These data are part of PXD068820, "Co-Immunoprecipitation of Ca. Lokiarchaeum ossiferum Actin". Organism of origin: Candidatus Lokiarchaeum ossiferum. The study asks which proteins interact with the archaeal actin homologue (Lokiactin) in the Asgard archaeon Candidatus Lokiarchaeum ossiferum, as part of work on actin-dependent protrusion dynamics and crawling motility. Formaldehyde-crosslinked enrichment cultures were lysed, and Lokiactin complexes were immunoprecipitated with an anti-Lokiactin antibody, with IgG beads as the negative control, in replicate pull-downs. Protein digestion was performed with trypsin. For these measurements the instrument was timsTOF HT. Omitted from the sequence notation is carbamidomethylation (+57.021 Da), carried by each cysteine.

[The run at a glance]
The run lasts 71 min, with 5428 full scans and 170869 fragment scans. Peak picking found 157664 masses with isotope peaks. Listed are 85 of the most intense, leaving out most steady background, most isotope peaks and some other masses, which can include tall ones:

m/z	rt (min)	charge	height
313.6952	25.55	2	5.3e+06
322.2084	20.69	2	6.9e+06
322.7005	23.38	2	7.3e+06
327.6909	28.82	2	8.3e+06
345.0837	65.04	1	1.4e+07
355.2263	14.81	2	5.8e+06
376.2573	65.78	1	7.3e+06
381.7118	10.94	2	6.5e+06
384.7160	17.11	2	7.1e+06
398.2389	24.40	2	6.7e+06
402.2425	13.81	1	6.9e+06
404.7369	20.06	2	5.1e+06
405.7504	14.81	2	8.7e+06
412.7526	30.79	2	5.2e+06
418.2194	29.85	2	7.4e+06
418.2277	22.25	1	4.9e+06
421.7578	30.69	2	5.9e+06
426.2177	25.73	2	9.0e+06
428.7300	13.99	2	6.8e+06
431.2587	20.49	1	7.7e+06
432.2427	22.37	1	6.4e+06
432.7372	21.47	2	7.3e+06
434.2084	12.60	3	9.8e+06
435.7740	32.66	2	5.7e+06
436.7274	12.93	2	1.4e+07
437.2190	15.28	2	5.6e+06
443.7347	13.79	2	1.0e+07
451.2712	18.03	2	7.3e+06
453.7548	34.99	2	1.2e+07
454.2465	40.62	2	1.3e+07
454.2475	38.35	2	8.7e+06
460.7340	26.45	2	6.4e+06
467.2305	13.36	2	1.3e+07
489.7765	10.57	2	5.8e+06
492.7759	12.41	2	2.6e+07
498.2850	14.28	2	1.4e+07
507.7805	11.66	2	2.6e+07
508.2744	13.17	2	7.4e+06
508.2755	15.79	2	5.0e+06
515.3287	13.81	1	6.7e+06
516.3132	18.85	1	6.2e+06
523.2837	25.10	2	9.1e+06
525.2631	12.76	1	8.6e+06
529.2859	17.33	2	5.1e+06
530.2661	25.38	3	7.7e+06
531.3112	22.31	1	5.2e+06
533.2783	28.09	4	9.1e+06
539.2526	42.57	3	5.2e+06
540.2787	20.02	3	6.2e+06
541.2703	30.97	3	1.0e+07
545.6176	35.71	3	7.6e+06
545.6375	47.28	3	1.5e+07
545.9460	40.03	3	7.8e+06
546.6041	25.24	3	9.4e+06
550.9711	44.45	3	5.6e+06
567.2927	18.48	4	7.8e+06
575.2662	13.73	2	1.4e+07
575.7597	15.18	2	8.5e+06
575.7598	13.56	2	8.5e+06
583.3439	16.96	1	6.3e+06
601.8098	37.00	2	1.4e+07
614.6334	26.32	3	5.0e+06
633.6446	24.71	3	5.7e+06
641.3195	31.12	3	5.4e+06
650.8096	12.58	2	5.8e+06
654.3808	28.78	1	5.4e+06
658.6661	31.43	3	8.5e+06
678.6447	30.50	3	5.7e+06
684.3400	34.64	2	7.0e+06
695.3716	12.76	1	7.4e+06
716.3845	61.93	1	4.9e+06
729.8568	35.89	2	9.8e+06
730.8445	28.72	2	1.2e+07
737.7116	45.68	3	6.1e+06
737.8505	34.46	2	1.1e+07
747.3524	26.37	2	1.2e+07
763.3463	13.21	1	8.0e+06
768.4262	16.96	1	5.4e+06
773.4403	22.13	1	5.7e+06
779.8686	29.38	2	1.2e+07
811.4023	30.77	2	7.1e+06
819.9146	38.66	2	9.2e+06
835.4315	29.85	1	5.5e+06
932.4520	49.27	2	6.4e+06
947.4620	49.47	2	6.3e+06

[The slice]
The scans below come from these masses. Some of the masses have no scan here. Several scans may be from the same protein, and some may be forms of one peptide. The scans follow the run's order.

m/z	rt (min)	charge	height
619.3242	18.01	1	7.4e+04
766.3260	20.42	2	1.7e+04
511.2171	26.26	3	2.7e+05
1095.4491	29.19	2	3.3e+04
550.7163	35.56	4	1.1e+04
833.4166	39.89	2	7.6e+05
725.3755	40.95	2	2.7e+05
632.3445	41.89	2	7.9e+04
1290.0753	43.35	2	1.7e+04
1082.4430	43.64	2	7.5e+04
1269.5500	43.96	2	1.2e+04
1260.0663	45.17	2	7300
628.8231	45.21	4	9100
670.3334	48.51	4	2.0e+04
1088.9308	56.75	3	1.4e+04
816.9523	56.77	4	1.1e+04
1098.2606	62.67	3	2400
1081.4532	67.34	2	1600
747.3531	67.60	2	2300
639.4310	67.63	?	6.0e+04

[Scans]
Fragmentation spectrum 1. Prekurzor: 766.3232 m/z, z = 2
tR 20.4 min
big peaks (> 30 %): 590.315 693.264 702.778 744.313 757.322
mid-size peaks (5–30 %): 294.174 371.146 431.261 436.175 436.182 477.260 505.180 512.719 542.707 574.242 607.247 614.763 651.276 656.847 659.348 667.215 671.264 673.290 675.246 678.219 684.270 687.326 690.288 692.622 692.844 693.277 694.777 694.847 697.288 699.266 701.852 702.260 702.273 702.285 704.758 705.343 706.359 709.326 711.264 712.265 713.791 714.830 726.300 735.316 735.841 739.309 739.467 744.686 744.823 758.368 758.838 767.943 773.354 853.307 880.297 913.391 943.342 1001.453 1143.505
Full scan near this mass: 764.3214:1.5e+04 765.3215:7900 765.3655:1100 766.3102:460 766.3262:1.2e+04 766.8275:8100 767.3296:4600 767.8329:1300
Candidate peptides:
1. GETTTEAVDAATAEK and a calcium ion in place of two protons (+37.947 Da), position not fixed by the fragments (30%)
From: Immunoglobulin G-binding protein G (spg, P06654, Streptococcus sp.), a common contaminant, if the peptide is right
Labelled peaks: 590.315: y6 | 913.391: y9 | 1143.505: y11 | 673.290: y13++ | 690.288: b7 | 512.719: y10-H2O++ | 757.322: p-H2O++

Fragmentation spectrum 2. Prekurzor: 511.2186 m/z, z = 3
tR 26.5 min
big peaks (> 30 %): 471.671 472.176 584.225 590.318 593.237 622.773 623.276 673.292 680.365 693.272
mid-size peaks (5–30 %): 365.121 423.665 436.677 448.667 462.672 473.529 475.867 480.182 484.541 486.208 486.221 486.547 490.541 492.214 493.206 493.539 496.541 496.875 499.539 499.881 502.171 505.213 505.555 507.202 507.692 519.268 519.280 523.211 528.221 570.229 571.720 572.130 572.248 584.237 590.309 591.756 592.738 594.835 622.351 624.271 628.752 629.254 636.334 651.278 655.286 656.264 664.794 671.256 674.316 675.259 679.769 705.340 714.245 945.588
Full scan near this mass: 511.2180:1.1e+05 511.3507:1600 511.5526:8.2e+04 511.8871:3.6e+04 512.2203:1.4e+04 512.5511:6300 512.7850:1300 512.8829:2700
Candidate peptides:
1. GETTTEAVDAATAEK with a calcium ion in place of two protons (+37.947 Da); the site is not settled (40%)
From: Immunoglobulin G-binding protein G (spg, P06654, Streptococcus sp.), a common contaminant, if the peptide is right
Labelled peaks: 519.280: y5 | 590.318: y6 | 705.340: y7 | 572.248: y11++ | 622.773: y12++ | 673.292: y13++ | 492.214: y14+++ | 505.213: p-H2O+++ | 623.276: y12++ 13C

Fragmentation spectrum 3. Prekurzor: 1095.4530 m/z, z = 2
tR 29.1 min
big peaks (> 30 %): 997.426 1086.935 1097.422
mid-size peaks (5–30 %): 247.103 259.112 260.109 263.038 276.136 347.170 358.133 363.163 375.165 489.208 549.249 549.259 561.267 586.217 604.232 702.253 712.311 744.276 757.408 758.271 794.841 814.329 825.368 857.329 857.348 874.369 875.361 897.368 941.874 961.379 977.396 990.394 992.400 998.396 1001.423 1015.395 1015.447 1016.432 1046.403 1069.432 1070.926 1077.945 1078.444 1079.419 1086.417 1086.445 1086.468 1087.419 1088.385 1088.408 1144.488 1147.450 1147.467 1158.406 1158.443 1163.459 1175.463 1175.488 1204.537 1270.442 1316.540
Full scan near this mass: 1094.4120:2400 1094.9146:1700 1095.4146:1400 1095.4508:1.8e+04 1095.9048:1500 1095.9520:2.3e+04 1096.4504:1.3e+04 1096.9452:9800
Candidate peptides:
1. QYANDNGVDGEWTYDDATK(+27.99) (35%)
From: Immunoglobulin G-binding protein G (spg, P06654, Streptococcus sp.), a common contaminant, if the peptide is right
Labelled peaks: 857.348: y15++ | 363.163: b3 | 977.396: b9 | 1163.459: b11 | 1086.445: p-H2O++ | 1086.935: p-NH3++

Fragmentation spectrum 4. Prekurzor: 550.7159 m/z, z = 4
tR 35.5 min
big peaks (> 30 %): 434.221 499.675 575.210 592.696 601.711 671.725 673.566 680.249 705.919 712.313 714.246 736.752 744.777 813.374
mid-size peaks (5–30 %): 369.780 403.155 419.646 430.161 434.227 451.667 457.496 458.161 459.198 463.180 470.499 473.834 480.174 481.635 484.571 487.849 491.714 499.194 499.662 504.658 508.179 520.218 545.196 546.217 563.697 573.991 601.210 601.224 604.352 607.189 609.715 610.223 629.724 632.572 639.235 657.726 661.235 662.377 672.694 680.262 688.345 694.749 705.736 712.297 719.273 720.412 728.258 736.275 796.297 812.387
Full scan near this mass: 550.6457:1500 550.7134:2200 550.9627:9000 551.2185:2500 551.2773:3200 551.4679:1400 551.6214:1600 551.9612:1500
Candidate peptides:
1. QYANDNGVDGEWTYDDATK, carrying a calcium ion in place of two protons (+37.947 Da) at an undetermined site (40%)
From: Immunoglobulin G-binding protein G (spg, P06654, Streptococcus sp.), a common contaminant, if the peptide is right
Labelled peaks: 434.227: y4 | 712.313: y6 | 813.374: y7 | 719.273: y12++ | 491.714: y8-NH3++ | 661.235: y11-NH3++ | 796.297: y14-NH3++ | 459.198: b4-H2O | 575.210: b5-NH3 | 546.217: p-H2O++++

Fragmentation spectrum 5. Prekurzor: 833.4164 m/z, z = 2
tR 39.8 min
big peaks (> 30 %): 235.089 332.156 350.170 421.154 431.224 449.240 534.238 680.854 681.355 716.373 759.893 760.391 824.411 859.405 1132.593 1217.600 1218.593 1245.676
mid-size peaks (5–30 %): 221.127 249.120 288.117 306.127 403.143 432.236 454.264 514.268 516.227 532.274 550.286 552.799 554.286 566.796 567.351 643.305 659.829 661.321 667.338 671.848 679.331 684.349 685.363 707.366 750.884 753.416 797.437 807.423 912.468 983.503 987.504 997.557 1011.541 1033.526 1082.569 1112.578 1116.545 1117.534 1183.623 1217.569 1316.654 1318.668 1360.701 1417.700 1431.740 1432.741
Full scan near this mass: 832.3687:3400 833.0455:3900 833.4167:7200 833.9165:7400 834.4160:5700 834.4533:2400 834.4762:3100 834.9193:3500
Candidate peptides:
1. TFTVTEKPEVIDASE (99%)
From: Immunoglobulin G-binding protein G (spg, P06654, Streptococcus sp.), a common contaminant
Labelled peaks: 235.089: y2 | 306.127: y3 | 421.154: y4 | 534.238: y5 | 859.405: y8 | 987.504: y9 | 1116.545: y10 | 1217.600: y11 | 1316.654: y12 | 1417.700: y13 | 249.120: b2 | 350.170: b3 | 449.240: b4 | 550.286: b5 | 679.331: b6 | 807.423: b7 | 1033.526: b9 | 1132.593: b10 | 566.796: b10++ | 1245.676: b11 | 1360.701: b12 | 680.854: b12++ | 1431.740: b13 | 716.373: b13++ | 759.893: b14++ | 288.117: y3-H2O | 403.143: y4-H2O | 516.227: y5-H2O | 332.156: b3-H2O | 431.224: b4-H2O | 532.274: b5-H2O | 661.321: b6-H2O | 671.848: b12-H2O++ | 707.366: b13-H2O++ | 750.884: b14-H2O++ | 221.127: a2 | 824.411: p-H2O++ | 454.264: int KPEV | 554.286: int PEVID | 681.355: b12++ 13C | 760.391: b14++ 13C | 1218.593: y11 13C | 1432.741: b13 13C

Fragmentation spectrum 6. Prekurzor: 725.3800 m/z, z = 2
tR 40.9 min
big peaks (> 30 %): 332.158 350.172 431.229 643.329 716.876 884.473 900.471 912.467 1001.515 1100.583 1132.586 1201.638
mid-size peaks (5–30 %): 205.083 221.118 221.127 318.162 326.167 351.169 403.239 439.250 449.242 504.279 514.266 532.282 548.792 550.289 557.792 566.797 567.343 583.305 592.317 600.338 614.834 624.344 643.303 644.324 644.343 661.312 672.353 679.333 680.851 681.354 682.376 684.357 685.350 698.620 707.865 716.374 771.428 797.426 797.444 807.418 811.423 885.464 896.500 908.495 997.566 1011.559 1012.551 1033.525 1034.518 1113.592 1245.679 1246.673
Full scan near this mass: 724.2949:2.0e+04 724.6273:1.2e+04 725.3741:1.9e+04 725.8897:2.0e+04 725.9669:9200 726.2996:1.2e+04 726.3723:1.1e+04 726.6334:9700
Against scan 5, this peptide measures about 216.07 Da lighter. Shared peaks include scan 5's b5, b6, b7, b9, b10, b10++, b11 and b12++. Shifted by that mass: that scan's y4 to 205.083 (y2 here), y5 to 318.162 (y3 here), y8 to 643.329 (y6 here), y9 to 771.428 (y7 here), y10 to 900.471 (y8 here).
Candidate peptides:
1. TFTVTEKPEVIDA (99%)
From: Immunoglobulin G-binding protein G (spg, P06654, Streptococcus sp.), a common contaminant
Labelled peaks: 205.083: y2 | 318.162: y3 | 643.329: y6 | 771.428: y7 | 900.471: y8 | 1001.515: y9 | 1100.583: y10 | 1201.638: y11 | 350.172: b3 | 449.242: b4 | 550.289: b5 | 679.333: b6 | 807.418: b7 | 1033.525: b9 | 1132.586: b10 | 566.797: b10++ | 1245.679: b11 | 680.851: b12++ | 592.317: y11-H2O++ | 332.158: b3-H2O | 431.229: b4-H2O | 532.282: b5-H2O | 661.312: b6-H2O | 557.792: b10-H2O++ | 614.834: b11-NH3++ | 672.353: b12-NH3++ | 221.127: a2 | 716.374: p-H2O++ | 716.876: p-NH3++ | 681.354: b12++ 13C | 1246.673: b11 13C

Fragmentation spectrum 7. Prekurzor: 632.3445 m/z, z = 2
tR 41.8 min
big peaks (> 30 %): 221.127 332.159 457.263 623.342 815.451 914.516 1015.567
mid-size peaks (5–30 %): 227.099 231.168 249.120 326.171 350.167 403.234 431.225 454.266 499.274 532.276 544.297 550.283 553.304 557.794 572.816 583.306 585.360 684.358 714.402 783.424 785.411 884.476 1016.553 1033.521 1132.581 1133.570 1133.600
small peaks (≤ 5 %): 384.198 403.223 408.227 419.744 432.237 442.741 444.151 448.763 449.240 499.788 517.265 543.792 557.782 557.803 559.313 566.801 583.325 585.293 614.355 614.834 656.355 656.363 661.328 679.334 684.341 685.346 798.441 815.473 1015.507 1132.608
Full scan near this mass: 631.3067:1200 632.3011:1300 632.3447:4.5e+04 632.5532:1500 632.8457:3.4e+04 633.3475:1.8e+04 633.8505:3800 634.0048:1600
Relative to scan 6, the neutral mass is about 186.07 Da lighter. The peaks in common include scan 6's b3, b4, b5, b6, b9, b10 and b10++. Moved by the same mass: that scan's y6 to 457.263 (y4 here), y7 to 585.360 (y5 here), y8 to 714.402 (y6 here), y9 to 815.451 (y7 here), y10 to 914.516 (y8 here).
Candidate peptides:
1. TFTVTEKPEVI (99%)
From: Immunoglobulin G-binding protein G (spg, P06654, Streptococcus sp.), a common contaminant
Labelled peaks: 231.168: y2 | 457.263: y4 | 585.360: y5 | 714.402: y6 | 815.451: y7 | 408.227: y7++ | 914.516: y8 | 1015.567: y9 | 249.120: b2 | 350.167: b3 | 449.240: b4 | 550.283: b5 | 679.334: b6 | 1033.521: b9 | 517.265: b9++ | 1132.581: b10 | 566.801: b10++ | 448.763: y8-H2O++ | 499.274: y9-H2O++ | 572.816: y10-H2O++ | 332.159: b3-H2O | 431.225: b4-H2O | 532.276: b5-H2O | 661.328: b6-H2O | 1015.507: b9-H2O | 557.794: b10-H2O++ | 221.127: a2 | 623.342: p-H2O++ | 326.171: int PEV | 454.266: int KPEV

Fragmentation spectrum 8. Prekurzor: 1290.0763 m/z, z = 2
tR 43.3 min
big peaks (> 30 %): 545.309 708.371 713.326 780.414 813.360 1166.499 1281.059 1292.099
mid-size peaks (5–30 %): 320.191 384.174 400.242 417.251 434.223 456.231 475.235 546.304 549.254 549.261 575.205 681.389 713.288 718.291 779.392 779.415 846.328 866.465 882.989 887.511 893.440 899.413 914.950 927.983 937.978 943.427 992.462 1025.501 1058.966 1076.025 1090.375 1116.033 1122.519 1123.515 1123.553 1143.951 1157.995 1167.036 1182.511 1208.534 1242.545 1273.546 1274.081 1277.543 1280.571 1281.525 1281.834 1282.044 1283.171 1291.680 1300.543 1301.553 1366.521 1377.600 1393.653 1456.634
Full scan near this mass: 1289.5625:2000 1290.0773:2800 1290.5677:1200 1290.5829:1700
Candidate peptides:
1. VFK(+43.01)QYANDNGVDGEWTYDDATK (25%)
2. (+43.01)-VFKQYANDNGVDGEWTYDDATK (15%)
The fragments leave the site open.
From: Immunoglobulin G-binding protein G (spg, P06654, Streptococcus sp.), a common contaminant, if the peptide is right
Labelled peaks (first sequence): 434.223: y4 | 549.254: y5 | 813.360: y7 | 1300.543: y11 | 1456.634: y13 | 546.304: b4 | 780.414: b6 | 1123.515: b9 | 1166.499: b20++ | 992.462: b8-NH3 | 1377.600: b12-NH3 | 1157.995: b20-NH3++ | 1281.059: p-H2O++ | 1301.553: y11 13C

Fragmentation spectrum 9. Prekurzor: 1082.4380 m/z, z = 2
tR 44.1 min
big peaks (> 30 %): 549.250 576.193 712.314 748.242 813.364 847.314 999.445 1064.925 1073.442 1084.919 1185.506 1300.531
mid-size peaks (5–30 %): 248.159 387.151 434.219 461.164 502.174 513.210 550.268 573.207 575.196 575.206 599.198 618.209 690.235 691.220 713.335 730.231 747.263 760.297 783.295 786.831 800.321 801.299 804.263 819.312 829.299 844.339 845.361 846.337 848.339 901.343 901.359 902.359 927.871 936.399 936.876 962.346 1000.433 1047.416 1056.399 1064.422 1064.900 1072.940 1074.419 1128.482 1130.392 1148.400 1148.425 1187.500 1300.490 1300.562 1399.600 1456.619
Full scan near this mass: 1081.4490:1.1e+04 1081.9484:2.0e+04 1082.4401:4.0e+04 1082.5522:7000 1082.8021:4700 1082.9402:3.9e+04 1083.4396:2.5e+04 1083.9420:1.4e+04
Candidate peptides:
1. QYAN(+0.98)DN(+0.98)GVDGEWTYDDATK (99%)
From: Immunoglobulin G-binding protein G (spg, P06654, Streptococcus sp.), a common contaminant
Labelled peaks: 248.159: y2 | 434.219: y4 | 549.250: y5 | 712.314: y6 | 813.364: y7 | 999.445: y8 | 1128.482: y9 | 1185.506: y10 | 1300.531: y11 | 1399.600: y12 | 1456.619: y13 | 901.359: y16++ | 936.876: y17++ | 927.871: y17-H2O++ | 461.164: b4-NH3 | 575.206: b5-H2O | 576.193: b5-NH3 | 690.235: b6-H2O | 691.220: b6-NH3 | 747.263: b7-H2O | 748.242: b7-NH3 | 847.314: b8-NH3 | 962.346: b9-NH3 | 1148.400: b11-NH3 | 1073.442: p-H2O++ | 387.151: int DN(+0.98)GV

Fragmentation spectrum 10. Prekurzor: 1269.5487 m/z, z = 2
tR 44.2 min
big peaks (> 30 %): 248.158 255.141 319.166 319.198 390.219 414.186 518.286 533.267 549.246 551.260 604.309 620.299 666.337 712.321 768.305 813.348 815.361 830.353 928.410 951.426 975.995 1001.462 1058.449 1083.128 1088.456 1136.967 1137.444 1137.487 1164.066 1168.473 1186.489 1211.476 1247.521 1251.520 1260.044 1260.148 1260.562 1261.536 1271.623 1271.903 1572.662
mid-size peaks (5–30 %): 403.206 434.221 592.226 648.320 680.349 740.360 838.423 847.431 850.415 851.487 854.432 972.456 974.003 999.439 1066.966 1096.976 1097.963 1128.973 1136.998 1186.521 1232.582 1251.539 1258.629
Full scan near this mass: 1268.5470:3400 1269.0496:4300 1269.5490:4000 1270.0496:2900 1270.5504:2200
Candidate peptides:
1. VFKQ(+0.98)YANDN(+0.98)GVDGEWTYDDATK (35%)
2. VFKQYAN(+0.98)DN(+0.98)GVDGEWTYDDATK (20%)
3. VFKQ(+0.98)YAN(+0.98)DNGVDGEWTYDDATK (10%)
4. VFKQYAN(+0.98)DNGVDGEWTYDDATK via the M+1 peak (5%)
From: Immunoglobulin G-binding protein G (spg, P06654, Streptococcus sp.), a common contaminant, if the peptide is right
Labelled peaks (first sequence): 248.158: y2 | 319.198: y3 | 434.221: y4 | 549.246: y5 | 712.321: y6 | 813.348: y7 | 999.439: y8 | 1168.473: y10-NH3 | 1137.487: y20-H2O++ | 1211.476: y21-NH3++ | 1136.967: b20-H2O++ | 1137.444: b20-NH3++ | 1260.562: p-H2O++

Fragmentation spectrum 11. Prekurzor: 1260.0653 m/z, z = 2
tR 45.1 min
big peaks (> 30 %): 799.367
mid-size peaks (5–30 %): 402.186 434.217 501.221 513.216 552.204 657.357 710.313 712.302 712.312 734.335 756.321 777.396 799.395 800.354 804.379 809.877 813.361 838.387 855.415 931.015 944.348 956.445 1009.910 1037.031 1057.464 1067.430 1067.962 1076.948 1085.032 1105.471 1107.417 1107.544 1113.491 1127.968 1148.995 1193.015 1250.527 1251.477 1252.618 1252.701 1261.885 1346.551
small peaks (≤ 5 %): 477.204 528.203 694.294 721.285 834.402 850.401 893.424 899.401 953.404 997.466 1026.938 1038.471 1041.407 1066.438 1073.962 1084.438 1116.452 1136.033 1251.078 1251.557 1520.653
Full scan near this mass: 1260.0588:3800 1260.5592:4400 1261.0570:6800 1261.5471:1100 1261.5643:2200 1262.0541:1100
Candidate peptides:
1. VFKQYAN(-17.03)DNGVDGEWTYDDATK (20%)
2. VFKQ(-17.03)YANDNGVDGEWTYDDATK (10%)
3. VFKQYANDN(-17.03)GVDGEWTYDDATK (5%)
The fragments leave the site open.
From: Immunoglobulin G-binding protein G (spg, P06654, Streptococcus sp.), a common contaminant, if the peptide is right
Labelled peaks (first sequence): 434.217: y4 | 712.312: y6 | 813.361: y7 | 834.402: b7 | 1520.653: b14 | 694.294: y6-H2O | 1127.968: b20-NH3++ | 1251.557: p-NH3++

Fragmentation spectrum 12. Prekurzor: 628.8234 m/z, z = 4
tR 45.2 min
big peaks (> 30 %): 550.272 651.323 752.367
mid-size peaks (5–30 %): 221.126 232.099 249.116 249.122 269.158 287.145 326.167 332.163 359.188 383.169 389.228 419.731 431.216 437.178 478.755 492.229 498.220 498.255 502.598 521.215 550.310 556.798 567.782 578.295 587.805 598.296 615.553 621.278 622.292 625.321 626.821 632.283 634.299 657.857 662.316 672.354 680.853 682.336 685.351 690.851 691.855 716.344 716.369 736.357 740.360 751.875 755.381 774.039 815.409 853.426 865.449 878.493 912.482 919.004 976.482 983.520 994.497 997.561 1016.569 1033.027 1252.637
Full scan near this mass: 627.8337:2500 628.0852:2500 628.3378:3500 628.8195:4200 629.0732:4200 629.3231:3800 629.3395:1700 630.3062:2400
Against scan 5, the neutral mass is about 846.45 Da heavier. The peaks in common include scan 5's b2, b5, b12++ and b13++.
Candidate peptides:
1. TFTVTEKPEVIDASELTPAVTTY (90%)
From: Immunoglobulin G-binding protein G (spg, P06654, Streptococcus sp.), a common contaminant
Labelled peaks: 651.323: y6 | 752.367: y7 | 865.449: y8 | 994.497: y9 | 249.122: b2 | 550.272: b5 | 680.853: b12++ | 716.369: b13++ | 976.482: y9-H2O | 332.163: b3-H2O | 815.409: b15-H2O++ | 221.126: a2 | 326.167: int PEV | 359.188: int TEK

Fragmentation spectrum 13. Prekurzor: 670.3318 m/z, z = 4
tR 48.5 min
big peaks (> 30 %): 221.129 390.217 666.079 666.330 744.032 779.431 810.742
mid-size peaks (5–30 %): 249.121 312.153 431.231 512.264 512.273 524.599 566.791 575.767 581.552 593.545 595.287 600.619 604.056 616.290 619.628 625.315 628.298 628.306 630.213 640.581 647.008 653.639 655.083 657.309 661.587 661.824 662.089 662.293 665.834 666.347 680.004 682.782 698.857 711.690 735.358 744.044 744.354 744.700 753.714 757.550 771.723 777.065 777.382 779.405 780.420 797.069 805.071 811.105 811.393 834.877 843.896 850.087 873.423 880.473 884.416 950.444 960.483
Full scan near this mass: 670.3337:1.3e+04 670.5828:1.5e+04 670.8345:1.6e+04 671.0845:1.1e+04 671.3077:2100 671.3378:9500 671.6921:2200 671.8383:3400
Candidate peptides:
1. TFTVTEKPEVIDASELTPAVTTYK with a calcium ion in place of two protons (+37.947 Da); the site is not settled (40%)
From: Immunoglobulin G-binding protein G (spg, P06654, Streptococcus sp.), a common contaminant, if the peptide is right
Labelled peaks: 512.273: y4 | 779.431: y7 | 390.217: y7++ | 880.473: y8 | 744.032: y20+++ | 777.065: y21+++ | 810.742: y22+++ | 249.121: b2 | 566.791: b10++ | 950.444: b17++ | 431.231: b4-H2O | 834.877: b15-NH3++ | 221.129: a2 | 665.834: p-H2O++++ | 666.079: p-NH3++++ | 625.315: int PEVIDA | 666.330: p-NH3++++ 13C

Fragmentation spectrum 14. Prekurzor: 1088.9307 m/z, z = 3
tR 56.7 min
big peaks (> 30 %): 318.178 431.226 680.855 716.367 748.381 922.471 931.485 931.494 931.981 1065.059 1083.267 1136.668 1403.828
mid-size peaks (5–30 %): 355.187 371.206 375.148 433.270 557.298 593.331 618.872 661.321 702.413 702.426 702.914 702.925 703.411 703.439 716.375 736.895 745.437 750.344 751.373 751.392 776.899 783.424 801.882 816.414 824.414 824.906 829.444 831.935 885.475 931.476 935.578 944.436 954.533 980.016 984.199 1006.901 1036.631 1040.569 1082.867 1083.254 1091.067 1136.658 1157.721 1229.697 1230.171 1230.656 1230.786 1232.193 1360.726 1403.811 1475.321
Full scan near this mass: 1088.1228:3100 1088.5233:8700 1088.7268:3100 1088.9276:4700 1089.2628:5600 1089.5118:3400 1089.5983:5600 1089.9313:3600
Compared with scan 12, the neutral mass is about 752.51 Da heavier. Recurring here: that scan's b12++ and b13++. Moved by the same mass: scan 12's y6 to 1403.828 (y13 here).
Candidate peptides:
1. TFTVTEKPEVIDASELTPAVTTYKLVINGK (90%)
From: Immunoglobulin G-binding protein G (spg, P06654, Streptococcus sp.), a common contaminant
Labelled peaks: 318.178: y3 | 1136.668: y10 | 1403.828: y13 | 702.413: y13++ | 1229.697: y23++ | 680.855: b12++ | 716.375: b13++ | 824.414: b15++ | 931.476: b17++ | 980.016: b18++ | 1065.059: b20++ | 431.226: b4-H2O | 661.321: b6-H2O | 751.373: b14-NH3++ | 922.471: b17-H2O++ | 1083.254: p-NH3+++ | 702.914: y13++ 13C | 703.411: y13++ 13C2

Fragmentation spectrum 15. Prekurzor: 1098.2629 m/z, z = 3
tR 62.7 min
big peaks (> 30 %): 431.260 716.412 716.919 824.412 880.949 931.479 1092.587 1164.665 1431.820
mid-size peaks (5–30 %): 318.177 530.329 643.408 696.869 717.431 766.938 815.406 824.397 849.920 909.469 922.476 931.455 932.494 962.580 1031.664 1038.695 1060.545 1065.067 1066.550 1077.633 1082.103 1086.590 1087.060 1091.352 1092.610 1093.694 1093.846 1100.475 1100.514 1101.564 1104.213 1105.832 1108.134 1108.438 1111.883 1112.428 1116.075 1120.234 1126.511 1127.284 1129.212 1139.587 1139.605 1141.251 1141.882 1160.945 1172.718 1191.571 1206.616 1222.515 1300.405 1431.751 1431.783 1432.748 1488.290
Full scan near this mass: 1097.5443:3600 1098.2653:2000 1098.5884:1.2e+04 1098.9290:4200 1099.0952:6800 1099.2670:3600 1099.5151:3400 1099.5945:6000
Candidate peptides:
1. TFTVTEKPEVIDASELTPAVTTYK(+27.99)LVINGK (40%)
From: Immunoglobulin G-binding protein G (spg, P06654, Streptococcus sp.), a common contaminant, if the peptide is right
Labelled peaks: 318.177: y3 | 431.260: y4 | 530.329: y5 | 643.408: y6 | 962.580: y8 | 1164.665: y10 | 1431.820: y13 | 716.412: y13++ | 766.938: y14++ | 1431.751: b13 | 824.412: b15++ | 880.949: b16++ | 931.479: b17++ | 1065.067: b20++ | 1488.290: b27++ | 815.406: b15-H2O++ | 922.476: b17-H2O++ | 1092.587: p-NH3+++ | 716.919: y13++ 13C | 1432.748: b13 13C

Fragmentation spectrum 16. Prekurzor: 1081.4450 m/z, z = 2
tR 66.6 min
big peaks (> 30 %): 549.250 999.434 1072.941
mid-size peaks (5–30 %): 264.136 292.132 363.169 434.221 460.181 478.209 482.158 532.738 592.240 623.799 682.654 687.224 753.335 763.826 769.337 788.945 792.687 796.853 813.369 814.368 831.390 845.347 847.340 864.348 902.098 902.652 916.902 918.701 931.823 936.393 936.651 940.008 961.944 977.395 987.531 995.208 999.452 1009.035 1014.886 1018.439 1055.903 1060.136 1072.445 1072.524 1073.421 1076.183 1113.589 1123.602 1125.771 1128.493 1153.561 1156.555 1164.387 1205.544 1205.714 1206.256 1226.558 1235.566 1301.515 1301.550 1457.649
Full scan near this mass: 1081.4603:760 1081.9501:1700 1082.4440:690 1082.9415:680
Compared with scan 9, the neutral mass is about 1.99 Da lighter. Shared peaks include that scan's y5, y7, y8 and y9.
Candidate peptides:
1. QYANDNGVDGEWTYDDATK (99%)
From: Immunoglobulin G-binding protein G (spg, P06654, Streptococcus sp.), a common contaminant
Labelled peaks: 549.250: y5 | 813.369: y7 | 999.452: y8 | 1128.493: y9 | 292.132: b2 | 363.169: b3 | 592.240: b5 | 977.395: b9 | 460.181: b4-NH3 | 845.347: b8-NH3 | 264.136: a2 | 1072.445: p-H2O++ | 1072.941: p-NH3++

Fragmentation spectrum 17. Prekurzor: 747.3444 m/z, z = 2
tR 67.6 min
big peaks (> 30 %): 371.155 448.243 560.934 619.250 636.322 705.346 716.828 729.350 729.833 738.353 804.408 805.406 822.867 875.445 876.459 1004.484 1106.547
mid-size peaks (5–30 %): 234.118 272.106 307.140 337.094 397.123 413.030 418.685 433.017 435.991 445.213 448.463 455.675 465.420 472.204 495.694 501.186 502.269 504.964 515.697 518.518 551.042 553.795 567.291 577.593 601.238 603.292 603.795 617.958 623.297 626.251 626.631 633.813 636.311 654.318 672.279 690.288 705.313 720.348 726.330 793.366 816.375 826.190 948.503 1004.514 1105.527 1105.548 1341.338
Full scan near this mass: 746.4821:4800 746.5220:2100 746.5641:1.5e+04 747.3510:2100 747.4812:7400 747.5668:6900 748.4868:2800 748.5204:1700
Candidate peptides:
1. GETTTEAVDAATAEK (99%)
From: Immunoglobulin G-binding protein G (spg, P06654, Streptococcus sp.), a common contaminant
Labelled peaks: 448.243: y4 | 705.346: y7 | 804.408: y8 | 875.445: y9 | 1004.484: y10 | 1105.527: y11 | 603.795: y12++ | 654.318: y13++ | 619.250: b6 | 690.288: b7 | 371.155: b4-H2O | 472.204: b5-H2O | 601.238: b6-H2O | 672.279: b7-H2O | 738.353: p-H2O++

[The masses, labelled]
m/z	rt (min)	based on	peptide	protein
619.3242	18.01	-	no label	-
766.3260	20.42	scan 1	GETTTEAVDAATAEK plus a calcium ion in place of two protons (+37.947 Da), site not determined (only a guess)	spg of Streptococcus sp., a contaminant, if the peptide is right
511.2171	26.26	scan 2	GETTTEAVDAATAEK with a calcium ion in place of two protons (+37.947 Da) (unlocalised) (only a guess)	spg of Streptococcus sp., a contaminant, if the peptide is right
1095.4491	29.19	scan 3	QYANDNGVDGEWTYDDATK(+27.99) (only a guess)	spg of Streptococcus sp., a contaminant, if the peptide is right
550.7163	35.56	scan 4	QYANDNGVDGEWTYDDATK plus a calcium ion in place of two protons (+37.947 Da), site not determined (only a guess)	spg of Streptococcus sp., a contaminant, if the peptide is right
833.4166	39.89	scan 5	TFTVTEKPEVIDASE	spg of Streptococcus sp., a contaminant
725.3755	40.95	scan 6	TFTVTEKPEVIDA	spg of Streptococcus sp., a contaminant
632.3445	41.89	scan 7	TFTVTEKPEVI	spg of Streptococcus sp., a contaminant
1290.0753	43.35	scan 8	VFK(+43.01)QYANDNGVDGEWTYDDATK (only a guess)	spg of Streptococcus sp., a contaminant, if the peptide is right
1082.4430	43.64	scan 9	QYAN(+0.98)DN(+0.98)GVDGEWTYDDATK	spg of Streptococcus sp., a contaminant
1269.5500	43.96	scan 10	VFKQ(+0.98)YANDN(+0.98)GVDGEWTYDDATK (only a guess)	spg of Streptococcus sp., a contaminant, if the peptide is right
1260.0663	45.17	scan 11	VFKQYAN(-17.03)DNGVDGEWTYDDATK (only a guess)	spg of Streptococcus sp., a contaminant, if the peptide is right
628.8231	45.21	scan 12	TFTVTEKPEVIDASELTPAVTTY	spg of Streptococcus sp., a contaminant
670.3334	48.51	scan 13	TFTVTEKPEVIDASELTPAVTTYK with a calcium ion in place of two protons (+37.947 Da); the site is not settled (only a guess)	spg of Streptococcus sp., a contaminant, if the peptide is right
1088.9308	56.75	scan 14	TFTVTEKPEVIDASELTPAVTTYKLVINGK	spg of Streptococcus sp., a contaminant
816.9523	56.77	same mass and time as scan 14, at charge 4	TFTVTEKPEVIDASELTPAVTTYKLVINGK	spg of Streptococcus sp., a contaminant
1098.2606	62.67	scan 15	TFTVTEKPEVIDASELTPAVTTYK(+27.99)LVINGK (only a guess)	spg of Streptococcus sp., a contaminant, if the peptide is right
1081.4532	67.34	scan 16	QYANDNGVDGEWTYDDATK	spg of Streptococcus sp., a contaminant
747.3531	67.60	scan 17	GETTTEAVDAATAEK	spg of Streptococcus sp., a contaminant
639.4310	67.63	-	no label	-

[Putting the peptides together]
- Scans 5, 6, 7, 9, 12, 14, 16 and 17: 7 peptides of Immunoglobulin G-binding protein G (spg, P06654, Streptococcus sp.), a common contaminant. These scans cover residues 240-254 and 258-306 of its 448 residues. Scans 1, 2, 3, 4, 8, 10, 11, 13 and 15 may belong here too.